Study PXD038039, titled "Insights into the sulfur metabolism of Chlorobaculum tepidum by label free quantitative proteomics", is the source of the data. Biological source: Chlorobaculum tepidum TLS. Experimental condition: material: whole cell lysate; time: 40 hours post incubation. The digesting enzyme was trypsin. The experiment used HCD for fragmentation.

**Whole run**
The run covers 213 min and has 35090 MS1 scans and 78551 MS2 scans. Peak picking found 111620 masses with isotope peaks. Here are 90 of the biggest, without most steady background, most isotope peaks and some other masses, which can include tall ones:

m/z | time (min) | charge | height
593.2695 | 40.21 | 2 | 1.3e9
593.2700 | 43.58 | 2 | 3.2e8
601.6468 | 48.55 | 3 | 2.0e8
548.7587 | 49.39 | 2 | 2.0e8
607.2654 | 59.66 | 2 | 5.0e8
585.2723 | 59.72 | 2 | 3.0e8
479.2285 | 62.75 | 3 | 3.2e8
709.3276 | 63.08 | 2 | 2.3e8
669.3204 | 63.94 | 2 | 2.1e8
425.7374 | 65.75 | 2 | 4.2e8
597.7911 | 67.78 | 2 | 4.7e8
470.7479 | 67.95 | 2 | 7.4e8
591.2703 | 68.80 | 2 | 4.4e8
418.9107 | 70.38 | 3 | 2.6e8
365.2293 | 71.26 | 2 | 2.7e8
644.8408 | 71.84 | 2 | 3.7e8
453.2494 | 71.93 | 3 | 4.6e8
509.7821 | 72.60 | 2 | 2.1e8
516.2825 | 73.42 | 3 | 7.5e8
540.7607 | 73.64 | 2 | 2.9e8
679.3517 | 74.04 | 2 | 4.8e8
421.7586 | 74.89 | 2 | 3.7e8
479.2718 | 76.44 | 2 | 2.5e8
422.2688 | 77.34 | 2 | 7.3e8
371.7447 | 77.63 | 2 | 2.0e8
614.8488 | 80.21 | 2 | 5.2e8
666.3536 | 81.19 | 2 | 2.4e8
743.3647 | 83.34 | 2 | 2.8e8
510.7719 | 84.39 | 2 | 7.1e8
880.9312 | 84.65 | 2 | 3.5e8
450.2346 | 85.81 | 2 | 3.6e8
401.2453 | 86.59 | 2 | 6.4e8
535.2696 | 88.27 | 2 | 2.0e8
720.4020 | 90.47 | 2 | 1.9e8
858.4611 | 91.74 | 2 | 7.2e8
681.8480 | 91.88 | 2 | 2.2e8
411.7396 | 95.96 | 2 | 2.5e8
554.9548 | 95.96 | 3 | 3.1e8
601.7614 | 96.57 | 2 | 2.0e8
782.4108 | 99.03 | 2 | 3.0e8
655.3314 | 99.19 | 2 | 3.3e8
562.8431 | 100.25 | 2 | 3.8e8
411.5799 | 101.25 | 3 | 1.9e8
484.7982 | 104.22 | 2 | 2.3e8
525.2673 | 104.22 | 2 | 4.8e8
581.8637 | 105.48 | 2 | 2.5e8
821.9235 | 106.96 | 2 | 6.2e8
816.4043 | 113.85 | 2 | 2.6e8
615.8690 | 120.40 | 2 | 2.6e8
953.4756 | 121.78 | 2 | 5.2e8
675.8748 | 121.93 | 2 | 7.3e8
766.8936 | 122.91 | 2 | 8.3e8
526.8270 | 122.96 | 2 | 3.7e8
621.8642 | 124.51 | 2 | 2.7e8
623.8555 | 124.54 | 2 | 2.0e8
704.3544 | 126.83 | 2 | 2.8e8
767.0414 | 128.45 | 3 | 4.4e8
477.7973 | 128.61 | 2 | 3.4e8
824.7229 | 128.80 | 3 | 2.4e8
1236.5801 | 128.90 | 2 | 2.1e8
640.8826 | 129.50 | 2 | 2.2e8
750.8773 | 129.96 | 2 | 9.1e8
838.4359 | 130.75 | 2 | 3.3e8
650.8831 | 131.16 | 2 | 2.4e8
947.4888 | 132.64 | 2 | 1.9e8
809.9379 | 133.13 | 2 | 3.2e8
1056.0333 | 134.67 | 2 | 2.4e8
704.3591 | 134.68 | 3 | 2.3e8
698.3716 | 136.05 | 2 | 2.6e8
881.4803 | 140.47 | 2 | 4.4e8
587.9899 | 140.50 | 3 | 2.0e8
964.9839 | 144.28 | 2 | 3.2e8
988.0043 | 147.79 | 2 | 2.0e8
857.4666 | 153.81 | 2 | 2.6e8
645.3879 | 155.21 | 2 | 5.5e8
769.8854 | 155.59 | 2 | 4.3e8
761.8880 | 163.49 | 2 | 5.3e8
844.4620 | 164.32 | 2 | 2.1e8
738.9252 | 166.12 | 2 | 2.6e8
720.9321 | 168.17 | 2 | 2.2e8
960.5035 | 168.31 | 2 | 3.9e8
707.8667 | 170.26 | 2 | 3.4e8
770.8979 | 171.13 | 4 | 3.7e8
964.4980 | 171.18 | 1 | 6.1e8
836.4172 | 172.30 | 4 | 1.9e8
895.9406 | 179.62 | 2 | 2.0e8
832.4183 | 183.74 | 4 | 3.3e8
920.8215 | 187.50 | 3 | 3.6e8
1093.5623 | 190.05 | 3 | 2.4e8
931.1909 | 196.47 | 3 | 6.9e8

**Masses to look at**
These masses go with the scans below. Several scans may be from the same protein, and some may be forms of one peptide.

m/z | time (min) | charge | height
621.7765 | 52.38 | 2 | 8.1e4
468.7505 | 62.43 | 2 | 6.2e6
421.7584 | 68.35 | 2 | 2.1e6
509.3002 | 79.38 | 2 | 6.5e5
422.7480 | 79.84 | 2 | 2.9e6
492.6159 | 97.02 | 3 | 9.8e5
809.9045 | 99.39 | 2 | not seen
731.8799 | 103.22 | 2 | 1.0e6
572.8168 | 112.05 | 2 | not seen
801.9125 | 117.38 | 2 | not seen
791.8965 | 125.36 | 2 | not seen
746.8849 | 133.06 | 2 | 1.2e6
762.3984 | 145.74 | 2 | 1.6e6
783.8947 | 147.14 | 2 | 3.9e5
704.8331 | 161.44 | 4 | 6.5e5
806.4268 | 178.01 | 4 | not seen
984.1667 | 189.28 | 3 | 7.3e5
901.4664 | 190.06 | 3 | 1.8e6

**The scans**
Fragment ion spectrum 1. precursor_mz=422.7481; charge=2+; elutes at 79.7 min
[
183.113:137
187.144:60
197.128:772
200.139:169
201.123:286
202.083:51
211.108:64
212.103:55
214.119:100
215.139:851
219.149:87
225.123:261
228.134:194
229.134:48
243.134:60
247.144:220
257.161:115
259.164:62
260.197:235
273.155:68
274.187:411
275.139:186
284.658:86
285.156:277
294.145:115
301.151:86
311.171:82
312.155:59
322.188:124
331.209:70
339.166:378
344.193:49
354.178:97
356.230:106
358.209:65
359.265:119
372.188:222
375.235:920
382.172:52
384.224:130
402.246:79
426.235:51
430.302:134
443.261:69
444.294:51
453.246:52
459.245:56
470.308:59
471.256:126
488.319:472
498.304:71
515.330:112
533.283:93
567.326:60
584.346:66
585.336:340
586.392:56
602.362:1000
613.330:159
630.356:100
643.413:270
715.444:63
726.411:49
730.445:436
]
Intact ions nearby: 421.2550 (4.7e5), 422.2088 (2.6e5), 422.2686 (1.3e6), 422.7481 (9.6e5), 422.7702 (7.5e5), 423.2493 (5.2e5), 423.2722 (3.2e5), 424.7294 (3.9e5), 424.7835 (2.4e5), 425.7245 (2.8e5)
Call: ELNLTVR (confident)
Protein: ABC-type drug export system, ATP-binding protein (CT0184, Q8KFY6)
Labelled peaks:
y2: 274.187
y3: 375.235
y4: 488.319
y5: 602.362
y6: 715.444
b2: 243.134
y2-NH3: 257.161
y3-NH3: 358.209
y4-H2O: 470.308
y5-H2O: 584.346
y5-NH3: 585.336
b2-H2O: 225.123
b3-H2O: 339.166
a2: 215.139
internal LN-CO: 200.139
internal LN: 228.134
Further peaks fit a co-eluting peptide: LSGGVAVLK/2 at m/z 422.27, with b2 201.123, y2 260.197, y3 359.265, y4 430.302, y6 586.392, y7 643.413, y8 730.445

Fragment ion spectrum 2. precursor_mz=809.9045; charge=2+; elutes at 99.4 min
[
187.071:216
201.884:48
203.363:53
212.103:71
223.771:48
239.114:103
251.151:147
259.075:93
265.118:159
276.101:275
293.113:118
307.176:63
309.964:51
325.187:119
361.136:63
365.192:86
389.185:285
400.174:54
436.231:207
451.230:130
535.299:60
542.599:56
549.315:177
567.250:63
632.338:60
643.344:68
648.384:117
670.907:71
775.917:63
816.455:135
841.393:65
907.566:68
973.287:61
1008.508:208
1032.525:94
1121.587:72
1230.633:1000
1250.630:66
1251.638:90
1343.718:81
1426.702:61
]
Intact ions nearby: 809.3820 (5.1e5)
Call: M(+15.99)QLPTTDIAIQTDR (probable)
Protein: ABC-type drug export system, ATP-binding protein (CT0184, Q8KFY6)
Labelled peaks:
y5: 632.338
y7: 816.455
y9: 1032.525
y11: 1230.633
y12: 1343.718
b2: 276.101
b3: 389.185
b2-CH4SO: 212.103
b2-NH3: 259.075
b3-CH4SO: 325.187

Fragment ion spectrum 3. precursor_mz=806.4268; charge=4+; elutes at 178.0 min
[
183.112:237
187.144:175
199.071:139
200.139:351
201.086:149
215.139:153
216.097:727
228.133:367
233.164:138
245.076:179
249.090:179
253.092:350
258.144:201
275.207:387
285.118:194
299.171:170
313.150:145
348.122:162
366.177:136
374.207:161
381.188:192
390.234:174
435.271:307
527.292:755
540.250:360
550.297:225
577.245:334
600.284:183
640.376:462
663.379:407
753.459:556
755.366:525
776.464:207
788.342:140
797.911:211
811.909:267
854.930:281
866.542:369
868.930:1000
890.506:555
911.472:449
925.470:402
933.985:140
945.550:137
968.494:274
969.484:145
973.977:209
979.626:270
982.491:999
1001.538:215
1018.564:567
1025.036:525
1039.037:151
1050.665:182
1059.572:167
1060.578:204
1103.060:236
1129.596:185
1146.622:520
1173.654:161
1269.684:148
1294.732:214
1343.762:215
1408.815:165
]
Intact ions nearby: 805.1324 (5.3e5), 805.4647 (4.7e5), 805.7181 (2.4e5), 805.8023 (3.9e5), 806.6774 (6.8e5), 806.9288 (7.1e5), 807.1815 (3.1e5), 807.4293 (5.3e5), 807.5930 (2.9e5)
Call: GRNPDFQNNRPVNLNLNIQQNLLDLFR (confident)
Protein: Dicarboxylate transport domain-containing protein (CT1721, Q8KBR3)
Labelled peaks:
y3: 435.271
y4: 550.297
y5: 663.379
y6: 776.464
y7: 890.506
y8: 1018.564
y9: 1146.622
b5: 540.250
b10^2: 600.284
b13^2: 755.366
b14^2: 811.909
b15^2: 868.930
b16^2: 925.470
b17^2: 982.491
b18^2: 1039.037
b19^2: 1103.060
y8-NH3: 1001.538
y9-NH3: 1129.596
b17-NH3^2: 973.977

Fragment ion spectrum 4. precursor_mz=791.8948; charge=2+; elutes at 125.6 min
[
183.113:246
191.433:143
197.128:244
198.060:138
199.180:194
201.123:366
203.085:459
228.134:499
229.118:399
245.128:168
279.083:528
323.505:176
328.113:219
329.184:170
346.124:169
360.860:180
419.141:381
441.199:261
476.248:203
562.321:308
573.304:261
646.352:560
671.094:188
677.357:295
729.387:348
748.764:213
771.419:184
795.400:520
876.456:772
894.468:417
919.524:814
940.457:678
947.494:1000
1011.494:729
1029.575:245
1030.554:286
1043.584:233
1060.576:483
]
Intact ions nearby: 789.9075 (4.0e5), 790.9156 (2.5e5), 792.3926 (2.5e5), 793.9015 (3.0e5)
Call: IDETLAFM(+15.99)GLTEAR (probable)
Protein: ABC-type drug export system, ATP-binding protein (CT0184, Q8KFY6)
Labelled peaks:
y4: 476.248
y6: 646.352
y8: 940.457
y9: 1011.494
b2: 229.118
y7-CH4SO: 729.387
y8-CH4SO: 876.456
y9-CH4SO: 947.494
y10-CH4SO: 1060.576
b4-H2O: 441.199
a2: 201.123
internal DET-H2O: 328.113
internal DET: 346.124

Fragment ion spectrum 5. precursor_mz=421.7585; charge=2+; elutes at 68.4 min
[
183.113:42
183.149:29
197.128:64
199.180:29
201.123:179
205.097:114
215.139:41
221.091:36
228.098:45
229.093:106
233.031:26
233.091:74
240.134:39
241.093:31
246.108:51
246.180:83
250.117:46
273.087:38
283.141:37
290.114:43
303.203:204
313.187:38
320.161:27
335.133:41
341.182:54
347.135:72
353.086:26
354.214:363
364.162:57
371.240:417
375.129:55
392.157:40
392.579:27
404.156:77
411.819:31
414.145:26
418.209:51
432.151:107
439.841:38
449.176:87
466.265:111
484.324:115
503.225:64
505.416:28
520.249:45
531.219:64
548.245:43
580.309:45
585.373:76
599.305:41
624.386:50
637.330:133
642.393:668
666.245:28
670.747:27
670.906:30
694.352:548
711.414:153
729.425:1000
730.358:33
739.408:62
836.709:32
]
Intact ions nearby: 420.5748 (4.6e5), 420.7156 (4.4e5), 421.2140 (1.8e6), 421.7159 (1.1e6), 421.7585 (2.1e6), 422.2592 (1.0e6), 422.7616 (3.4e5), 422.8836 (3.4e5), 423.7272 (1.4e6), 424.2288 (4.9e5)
Call: LSGTIPVR (confident)
Protein: Dicarboxylate transport domain-containing protein (CT1721, Q8KBR3)
Labelled peaks:
y3: 371.240
y4: 484.324
y5: 585.373
y6: 642.393
y7: 729.425
b2: 201.123
y3-NH3: 354.214
y6-H2O: 624.386
y6-NH3^2: 313.187
y7-H2O: 711.414
b2-H2O: 183.113
b3-H2O: 240.134
b4-H2O: 341.182
internal PV: 197.128
internal TI: 215.139
internal SGT-H2O: 228.098
internal SGT: 246.108

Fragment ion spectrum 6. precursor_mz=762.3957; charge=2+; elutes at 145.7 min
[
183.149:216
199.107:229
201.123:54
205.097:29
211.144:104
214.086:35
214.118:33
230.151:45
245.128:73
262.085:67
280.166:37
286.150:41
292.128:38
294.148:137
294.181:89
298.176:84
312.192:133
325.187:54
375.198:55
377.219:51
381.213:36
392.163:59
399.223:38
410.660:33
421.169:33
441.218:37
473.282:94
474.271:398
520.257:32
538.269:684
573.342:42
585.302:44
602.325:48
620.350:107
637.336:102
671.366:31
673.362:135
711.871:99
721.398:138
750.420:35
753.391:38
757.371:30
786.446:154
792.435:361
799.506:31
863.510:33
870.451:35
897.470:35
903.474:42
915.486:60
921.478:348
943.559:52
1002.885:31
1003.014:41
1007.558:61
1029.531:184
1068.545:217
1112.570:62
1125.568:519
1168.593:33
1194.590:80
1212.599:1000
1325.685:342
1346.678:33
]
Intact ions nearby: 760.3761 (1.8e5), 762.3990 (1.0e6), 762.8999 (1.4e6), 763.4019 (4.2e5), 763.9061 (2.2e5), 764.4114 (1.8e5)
Call: TPLSGFEATFGLQR (confident)
Protein: Dicarboxylate transport domain-containing protein (CT1721, Q8KBR3)
Labelled peaks:
y4: 473.282
y5: 620.350
y6: 721.398
y7: 792.435
y8: 921.478
y9: 1068.545
y10: 1125.568
y11: 1212.599
y12: 1325.685
y13^2: 711.871
b2: 199.107
b3: 312.192
b4: 399.223
y2-NH3: 286.150
y8-H2O: 903.474
y11-H2O: 1194.590
b3-H2O: 294.181
b4-H2O: 381.213
b6-H2O: 585.302
parent-H2O^2: 753.391
internal PL-CO: 183.149
internal LS: 201.123
internal GF: 205.097
internal PL: 211.144
internal PLS-H2O: 280.166
internal SGF: 292.128
internal PLS: 298.176
internal SGFE: 421.169
Further peaks fit a co-eluting peptide: VGVNM(+15.99)GSLIVPFM(+15.99)K/2 at m/z 762.40, with y2 294.148, y3 441.218, y4 538.269, y5 637.336, y6 750.420, y7 863.510, y9 1007.558

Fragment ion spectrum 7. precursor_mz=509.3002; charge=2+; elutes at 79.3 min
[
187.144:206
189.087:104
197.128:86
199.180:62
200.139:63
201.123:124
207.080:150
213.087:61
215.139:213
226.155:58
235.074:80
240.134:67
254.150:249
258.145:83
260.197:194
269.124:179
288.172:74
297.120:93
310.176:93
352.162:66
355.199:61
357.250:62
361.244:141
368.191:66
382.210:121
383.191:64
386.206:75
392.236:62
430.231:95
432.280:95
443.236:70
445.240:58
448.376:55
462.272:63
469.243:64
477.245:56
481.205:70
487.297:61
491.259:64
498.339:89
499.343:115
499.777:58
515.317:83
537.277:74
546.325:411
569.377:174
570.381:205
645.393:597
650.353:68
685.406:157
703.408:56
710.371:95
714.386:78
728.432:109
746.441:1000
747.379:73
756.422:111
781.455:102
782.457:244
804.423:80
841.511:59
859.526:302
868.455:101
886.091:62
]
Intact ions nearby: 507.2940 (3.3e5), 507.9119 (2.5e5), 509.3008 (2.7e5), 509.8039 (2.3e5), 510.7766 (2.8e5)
Call: GTLTVNATLK (confident)
Protein: Dicarboxylate transport domain-containing protein (CT1721, Q8KBR3)
Labelled peaks:
y2: 260.197
y3: 361.244
y4: 432.280
y5: 546.325
y6: 645.393
y7: 746.441
y8: 859.526
y7-H2O: 728.432
y8-H2O: 841.511
b3-H2O: 254.150
b4-H2O: 355.199
internal TVNA: 386.206

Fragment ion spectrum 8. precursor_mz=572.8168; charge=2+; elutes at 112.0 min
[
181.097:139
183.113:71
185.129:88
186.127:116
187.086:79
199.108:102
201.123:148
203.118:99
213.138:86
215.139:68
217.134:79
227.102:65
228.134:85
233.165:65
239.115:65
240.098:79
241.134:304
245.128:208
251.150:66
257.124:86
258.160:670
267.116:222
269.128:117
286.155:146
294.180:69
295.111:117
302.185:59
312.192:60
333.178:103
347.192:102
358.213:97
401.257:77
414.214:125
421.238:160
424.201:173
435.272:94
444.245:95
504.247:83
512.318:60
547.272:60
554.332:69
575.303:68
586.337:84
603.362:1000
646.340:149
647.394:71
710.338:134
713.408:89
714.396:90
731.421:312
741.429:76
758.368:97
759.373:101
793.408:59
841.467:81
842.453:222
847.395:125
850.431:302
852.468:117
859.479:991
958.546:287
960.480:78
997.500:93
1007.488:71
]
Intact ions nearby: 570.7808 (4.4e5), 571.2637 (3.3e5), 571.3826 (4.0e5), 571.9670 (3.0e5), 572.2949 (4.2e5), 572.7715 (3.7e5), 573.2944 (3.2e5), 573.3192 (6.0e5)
Call: WVQQPALFR (confident)
Protein: Dicarboxylate transport domain-containing protein (CT1721, Q8KBR3)
Labelled peaks:
y3: 435.272
y5: 603.362
y5^2: 302.185
y6: 731.421
y7: 859.479
y8: 958.546
b2: 286.155
b3: 414.214
y5-NH3: 586.337
y6-NH3: 714.396
y7-NH3: 842.453
a2: 258.160
internal AL: 185.129
internal VQ: 228.134
internal QQ: 257.124
Further peaks fit a co-eluting peptide: M(+15.99)FGFAVEAEK/2 at m/z 572.77, with b2 295.111, y3 347.192, y5 575.303, y6 646.340, y7 793.408, y8 850.431, y9 997.500

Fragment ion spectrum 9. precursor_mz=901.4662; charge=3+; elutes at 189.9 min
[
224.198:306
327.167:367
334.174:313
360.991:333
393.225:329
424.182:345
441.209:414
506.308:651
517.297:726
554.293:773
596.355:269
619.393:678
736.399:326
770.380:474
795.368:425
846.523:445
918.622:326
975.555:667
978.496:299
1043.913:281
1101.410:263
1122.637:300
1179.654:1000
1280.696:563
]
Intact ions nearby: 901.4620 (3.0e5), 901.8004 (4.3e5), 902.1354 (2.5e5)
Call: IGYVSQM(+15.99)ISADGALTGFENLLLFAR (probable)
Protein: ABC-type drug export system, ATP-binding protein (CT0184, Q8KFY6)
Labelled peaks:
y3: 393.225
y4: 506.308
y5: 619.393
y7: 846.523
y8: 975.555
y9: 1122.637
y10: 1179.654
y11: 1280.696
b3: 334.174
b7: 795.368

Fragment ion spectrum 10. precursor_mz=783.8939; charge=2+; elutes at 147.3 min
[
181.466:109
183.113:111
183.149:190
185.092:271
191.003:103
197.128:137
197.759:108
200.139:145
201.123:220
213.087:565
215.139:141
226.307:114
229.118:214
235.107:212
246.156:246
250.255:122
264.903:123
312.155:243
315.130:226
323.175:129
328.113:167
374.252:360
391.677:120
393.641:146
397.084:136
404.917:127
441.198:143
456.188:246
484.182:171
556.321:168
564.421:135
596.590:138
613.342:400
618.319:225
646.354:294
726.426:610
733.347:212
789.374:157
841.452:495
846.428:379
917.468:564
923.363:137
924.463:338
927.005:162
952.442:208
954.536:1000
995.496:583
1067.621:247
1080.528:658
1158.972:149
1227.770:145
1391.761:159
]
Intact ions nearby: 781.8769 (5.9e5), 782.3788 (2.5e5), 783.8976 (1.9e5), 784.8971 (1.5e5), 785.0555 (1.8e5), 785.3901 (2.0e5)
Against scan 4, the neutral mass is about 16.00 Da lighter. Recurring here: that scan's b2 and y6. Shifted by that mass: scan 4's y8 to 924.463, y9 to 995.496.
Call: IDETLAFMGLTEAR (probable)
Protein: ABC-type drug export system, ATP-binding protein (CT0184, Q8KFY6)
Labelled peaks:
y2: 246.156
y6: 646.354
y8: 924.463
y9: 995.496
b2: 229.118
b4-H2O: 441.198
a2: 201.123
Further peaks fit a co-eluting peptide: QADWIIDLGPGAGVR/2 at m/z 784.41, with b3 315.130, y6 556.321, y7 613.342, y8 726.426, y9 841.452, y10 954.536, y11 1067.621

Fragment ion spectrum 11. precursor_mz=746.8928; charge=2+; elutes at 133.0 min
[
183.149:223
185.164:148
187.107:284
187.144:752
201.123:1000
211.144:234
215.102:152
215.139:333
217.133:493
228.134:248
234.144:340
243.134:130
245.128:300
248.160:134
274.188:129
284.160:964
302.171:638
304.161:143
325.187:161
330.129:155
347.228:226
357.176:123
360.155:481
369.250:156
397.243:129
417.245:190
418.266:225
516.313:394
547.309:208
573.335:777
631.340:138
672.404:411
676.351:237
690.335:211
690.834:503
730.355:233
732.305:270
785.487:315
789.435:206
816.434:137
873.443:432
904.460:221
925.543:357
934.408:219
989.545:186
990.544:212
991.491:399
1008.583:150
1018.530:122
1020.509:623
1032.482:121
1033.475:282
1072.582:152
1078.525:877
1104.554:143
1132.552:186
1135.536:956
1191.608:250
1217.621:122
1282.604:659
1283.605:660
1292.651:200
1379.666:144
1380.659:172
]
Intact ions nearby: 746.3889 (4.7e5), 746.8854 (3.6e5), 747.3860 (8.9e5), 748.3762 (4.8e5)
Call: SLTLSSDIEEAISK (confident)
Protein: Dicarboxylate transport domain-containing protein (CT1721, Q8KBR3)
Labelled peaks:
y2: 234.144
y3: 347.228
y4: 418.266
y5: 547.309
y6: 676.351
y7: 789.435
y8: 904.460
y9: 991.491
y10: 1078.525
y11: 1191.608
y12: 1292.651
b2: 201.123
b3: 302.171
b3-H2O: 284.160
b4-H2O: 397.243
internal EEA: 330.129
Further peaks fit a co-eluting peptide: LNEM(+15.99)GM(+15.99)LVGEIVR/2 at m/z 746.88, with b2 228.134, y2 274.188, b3 357.176, y4 516.313, y5 573.335, y6 672.404, y7 785.487, y9 989.545, y12 1379.666

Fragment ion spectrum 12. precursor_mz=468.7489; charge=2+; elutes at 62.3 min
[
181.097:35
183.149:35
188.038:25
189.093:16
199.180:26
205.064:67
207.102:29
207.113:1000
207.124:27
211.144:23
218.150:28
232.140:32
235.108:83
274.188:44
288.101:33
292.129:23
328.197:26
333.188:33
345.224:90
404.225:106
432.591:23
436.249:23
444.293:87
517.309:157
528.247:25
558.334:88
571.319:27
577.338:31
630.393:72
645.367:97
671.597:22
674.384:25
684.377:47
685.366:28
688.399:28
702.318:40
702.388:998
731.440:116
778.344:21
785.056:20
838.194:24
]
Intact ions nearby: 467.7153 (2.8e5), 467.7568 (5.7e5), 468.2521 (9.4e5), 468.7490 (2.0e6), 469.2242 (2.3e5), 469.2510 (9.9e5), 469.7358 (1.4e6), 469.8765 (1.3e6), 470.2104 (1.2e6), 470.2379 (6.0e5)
Call: SFGSNVAVR (confident)
Protein: ABC-type drug export system, ATP-binding protein (CT0184, Q8KFY6)
Labelled peaks:
y2: 274.188
y3: 345.224
y4: 444.293
y5: 558.334
y6: 645.367
y7: 702.388
b2: 235.108
b3: 292.129
y3-NH3: 328.197
y7-H2O: 684.377
y7-NH3: 685.366
a2: 207.113

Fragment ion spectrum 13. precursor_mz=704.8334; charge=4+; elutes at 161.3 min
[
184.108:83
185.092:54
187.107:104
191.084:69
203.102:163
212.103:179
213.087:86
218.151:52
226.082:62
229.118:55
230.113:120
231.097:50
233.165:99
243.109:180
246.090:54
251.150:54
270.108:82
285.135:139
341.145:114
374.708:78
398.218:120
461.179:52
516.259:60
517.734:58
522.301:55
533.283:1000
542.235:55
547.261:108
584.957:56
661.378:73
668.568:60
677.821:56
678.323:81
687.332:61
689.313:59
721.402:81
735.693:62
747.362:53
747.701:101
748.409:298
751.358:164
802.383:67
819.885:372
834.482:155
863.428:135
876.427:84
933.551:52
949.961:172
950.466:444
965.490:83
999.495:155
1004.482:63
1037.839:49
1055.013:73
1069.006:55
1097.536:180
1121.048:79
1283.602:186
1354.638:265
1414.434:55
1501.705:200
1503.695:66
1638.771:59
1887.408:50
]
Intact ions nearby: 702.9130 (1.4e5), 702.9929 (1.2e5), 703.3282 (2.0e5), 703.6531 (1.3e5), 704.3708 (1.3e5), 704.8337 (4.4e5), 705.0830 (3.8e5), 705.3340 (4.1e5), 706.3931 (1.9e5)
Call: AGTESMNQVFIHFAGEFSDSKPNFR (confident)
Protein: ABC-type drug export system, ATP-binding protein (CT0184, Q8KFY6)
Labelled peaks:
y4: 533.283
y5: 661.378
y6: 748.409
y6^2: 374.708
y7: 863.428
y8: 950.466
y9: 1097.536
y11: 1283.602
y12: 1354.638
y12^2: 677.821
y13: 1501.705
y13^2: 751.358
y14: 1638.771
y14^2: 819.885
y15^2: 876.427
y16^2: 949.961
y17^2: 999.495
y19^3: 747.362
b3: 230.113
y4-NH3: 516.259
y18-NH3^2: 1055.013
b3-H2O: 212.103
b4-H2O: 341.145
internal TE-CO: 203.102
internal TE-H2O: 213.087
internal TE: 231.097
internal NQ: 243.109
internal MN: 246.090
internal IH: 251.150
internal HF: 285.135
internal FIH: 398.218
internal SMNQ: 461.179
y12^2 M+1: 678.323
y19^3 M+1: 747.701

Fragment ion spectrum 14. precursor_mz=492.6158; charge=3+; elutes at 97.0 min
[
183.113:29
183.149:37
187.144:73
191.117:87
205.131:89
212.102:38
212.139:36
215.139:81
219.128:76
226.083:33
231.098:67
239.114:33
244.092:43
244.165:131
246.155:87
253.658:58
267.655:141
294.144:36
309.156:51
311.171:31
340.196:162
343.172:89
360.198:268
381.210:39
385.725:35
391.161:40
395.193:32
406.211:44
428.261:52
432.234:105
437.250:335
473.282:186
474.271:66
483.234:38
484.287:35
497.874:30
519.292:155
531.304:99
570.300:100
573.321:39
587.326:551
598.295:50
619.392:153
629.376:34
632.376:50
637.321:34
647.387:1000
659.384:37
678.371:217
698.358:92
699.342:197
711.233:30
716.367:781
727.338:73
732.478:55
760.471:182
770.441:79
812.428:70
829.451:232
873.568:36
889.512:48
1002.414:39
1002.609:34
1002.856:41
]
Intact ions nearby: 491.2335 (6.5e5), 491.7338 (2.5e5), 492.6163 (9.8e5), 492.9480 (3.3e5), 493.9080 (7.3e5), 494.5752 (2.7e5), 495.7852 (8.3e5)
Call: KPGGPPLIENLNAR (confident)
Protein: Dicarboxylate transport domain-containing protein (CT1721, Q8KBR3)
Labelled peaks:
y2: 246.155
y3: 360.198
y4: 473.282
y5: 587.326
y6: 716.367
y7: 829.451
b4: 340.196
b5: 437.250
b5^2: 219.128
b6^2: 267.655
b7: 647.387
b8: 760.471
b9: 889.512
y3-NH3: 343.172
y5-NH3: 570.300
y6-H2O: 698.358
y6-NH3: 699.342
y7-NH3: 812.428
b7-H2O: 629.376
a7: 619.392
a8: 732.478
internal PGG: 212.102
internal EN-H2O: 226.083
internal EN: 244.092
internal PGGP: 309.156
internal PGGPP: 406.211
internal PGGPPL: 519.292

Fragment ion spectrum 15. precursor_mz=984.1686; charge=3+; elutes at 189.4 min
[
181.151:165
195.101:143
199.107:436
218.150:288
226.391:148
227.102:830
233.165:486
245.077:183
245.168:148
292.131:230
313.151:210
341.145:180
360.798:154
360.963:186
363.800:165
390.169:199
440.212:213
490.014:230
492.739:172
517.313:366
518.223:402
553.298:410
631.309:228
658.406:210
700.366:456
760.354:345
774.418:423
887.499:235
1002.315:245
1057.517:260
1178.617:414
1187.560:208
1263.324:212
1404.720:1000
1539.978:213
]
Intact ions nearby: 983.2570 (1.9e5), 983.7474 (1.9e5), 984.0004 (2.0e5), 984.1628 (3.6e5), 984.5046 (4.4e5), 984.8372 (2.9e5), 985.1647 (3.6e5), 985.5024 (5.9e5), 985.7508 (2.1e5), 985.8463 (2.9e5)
Call: none found

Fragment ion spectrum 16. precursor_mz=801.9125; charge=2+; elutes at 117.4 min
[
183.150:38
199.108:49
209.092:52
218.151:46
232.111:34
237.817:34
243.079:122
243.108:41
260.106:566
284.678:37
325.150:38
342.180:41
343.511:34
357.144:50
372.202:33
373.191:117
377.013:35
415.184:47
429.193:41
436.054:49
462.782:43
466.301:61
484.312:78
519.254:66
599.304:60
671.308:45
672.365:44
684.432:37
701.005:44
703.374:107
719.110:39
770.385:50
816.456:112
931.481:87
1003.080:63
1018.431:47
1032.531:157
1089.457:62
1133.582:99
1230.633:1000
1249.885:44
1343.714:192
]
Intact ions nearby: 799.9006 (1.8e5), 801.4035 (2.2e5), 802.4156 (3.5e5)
Against scan 2, the neutral mass is about 15.98 Da lighter. Shared peaks include scan 2's y7, y9, y11 and y12.
Call: MQLPTTDIAIQTDR (confident)
Protein: ABC-type drug export system, ATP-binding protein (CT0184, Q8KFY6)
Labelled peaks:
y4: 519.254
y6: 703.374
y7: 816.456
y8: 931.481
y9: 1032.531
y10: 1133.582
y11: 1230.633
y12: 1343.714
y12^2: 672.365
b2: 260.106
b3: 373.191
b2-NH3: 243.079
a2: 232.111
internal PT: 199.108
internal PTTD: 415.184
internal PTTDIA: 599.304

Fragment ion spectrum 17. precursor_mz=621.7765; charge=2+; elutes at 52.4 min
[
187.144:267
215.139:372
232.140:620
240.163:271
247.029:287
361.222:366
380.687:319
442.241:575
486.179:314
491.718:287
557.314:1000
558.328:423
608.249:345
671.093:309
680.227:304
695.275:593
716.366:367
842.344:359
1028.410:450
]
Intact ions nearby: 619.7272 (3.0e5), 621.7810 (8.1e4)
Call: LTGEFSGGM(+15.99)N(+0.98)GR (probable)
Protein: Dicarboxylate transport domain-containing protein (CT1721, Q8KBR3)
Labelled peaks:
y2: 232.140
y6: 608.249
y7: 695.275
y8: 842.344
y10: 1028.410
b2: 215.139
a2: 187.144

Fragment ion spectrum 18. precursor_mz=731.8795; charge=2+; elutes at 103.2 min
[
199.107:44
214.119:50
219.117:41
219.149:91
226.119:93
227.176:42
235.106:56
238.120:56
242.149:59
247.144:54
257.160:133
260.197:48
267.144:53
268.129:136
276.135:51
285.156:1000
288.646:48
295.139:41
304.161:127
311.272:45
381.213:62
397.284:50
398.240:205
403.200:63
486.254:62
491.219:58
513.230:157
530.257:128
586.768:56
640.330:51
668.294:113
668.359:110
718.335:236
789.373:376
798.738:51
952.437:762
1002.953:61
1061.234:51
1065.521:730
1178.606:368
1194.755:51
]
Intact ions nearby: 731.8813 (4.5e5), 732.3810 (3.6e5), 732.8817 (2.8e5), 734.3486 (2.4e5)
Call: NGLIIYASTPEER (confident)
Protein: Dicarboxylate transport domain-containing protein (CT1721, Q8KBR3)
Labelled peaks:
y2: 304.161
y4: 530.257
y6: 718.335
y7: 789.373
y8: 952.437
y9: 1065.521
y10: 1178.606
b3: 285.156
b4: 398.240
y4-NH3: 513.230
b3-H2O: 267.144
b3-NH3: 268.129
b4-NH3: 381.213
a3: 257.160
internal TP: 199.107
internal LI: 227.176
internal YA: 235.106
internal GLII: 397.284

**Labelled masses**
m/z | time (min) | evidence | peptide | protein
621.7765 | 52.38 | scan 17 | LTGEFSGGM(+15.99)N(+0.98)GR | Dicarboxylate transport domain-containing protein (Q8KBR3)
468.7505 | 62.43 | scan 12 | SFGSNVAVR | ABC-type drug export system, ATP-binding protein (Q8KFY6)
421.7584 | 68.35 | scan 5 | LSGTIPVR | Dicarboxylate transport domain-containing protein (Q8KBR3)
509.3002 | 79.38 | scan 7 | GTLTVNATLK | Dicarboxylate transport domain-containing protein (Q8KBR3)
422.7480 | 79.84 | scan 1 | ELNLTVR | ABC-type drug export system, ATP-binding protein (Q8KFY6)
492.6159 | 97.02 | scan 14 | KPGGPPLIENLNAR | Dicarboxylate transport domain-containing protein (Q8KBR3)
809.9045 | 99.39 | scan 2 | M(+15.99)QLPTTDIAIQTDR | ABC-type drug export system, ATP-binding protein (Q8KFY6)
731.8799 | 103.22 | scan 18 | NGLIIYASTPEER | Dicarboxylate transport domain-containing protein (Q8KBR3)
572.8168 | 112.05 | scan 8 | WVQQPALFR | Dicarboxylate transport domain-containing protein (Q8KBR3)
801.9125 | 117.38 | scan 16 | MQLPTTDIAIQTDR | ABC-type drug export system, ATP-binding protein (Q8KFY6)
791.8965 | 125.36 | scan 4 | IDETLAFM(+15.99)GLTEAR | ABC-type drug export system, ATP-binding protein (Q8KFY6)
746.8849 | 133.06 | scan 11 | SLTLSSDIEEAISK | Dicarboxylate transport domain-containing protein (Q8KBR3)
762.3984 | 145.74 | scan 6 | TPLSGFEATFGLQR | Dicarboxylate transport domain-containing protein (Q8KBR3)
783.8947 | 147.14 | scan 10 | IDETLAFMGLTEAR | ABC-type drug export system, ATP-binding protein (Q8KFY6)
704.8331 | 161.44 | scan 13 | AGTESMNQVFIHFAGEFSDSKPNFR | ABC-type drug export system, ATP-binding protein (Q8KFY6)
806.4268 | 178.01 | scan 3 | GRNPDFQNNRPVNLNLNIQQNLLDLFR | Dicarboxylate transport domain-containing protein (Q8KBR3)
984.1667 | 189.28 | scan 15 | unknown | -
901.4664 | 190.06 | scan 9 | IGYVSQM(+15.99)ISADGALTGFENLLLFAR | ABC-type drug export system, ATP-binding protein (Q8KFY6)

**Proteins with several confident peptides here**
- Scans 1, 2, 4, 9, 10, 12, 13 and 16: 6 peptides of ABC-type drug export system, ATP-binding protein (CT0184, Q8KFY6). These scans cover residues 1-14, 18-33, 84-108, 121-134 and 232-256 of its 269 residues.
- Scans 3, 5, 6, 7, 8, 11, 14, 17 and 18: 9 peptides of Dicarboxylate transport domain-containing protein (CT1721, Q8KBR3). These scans cover residues 182-190, 201-214, 321-334, 392-411, 472-481, 595-607 and 649-689 of its 702 residues.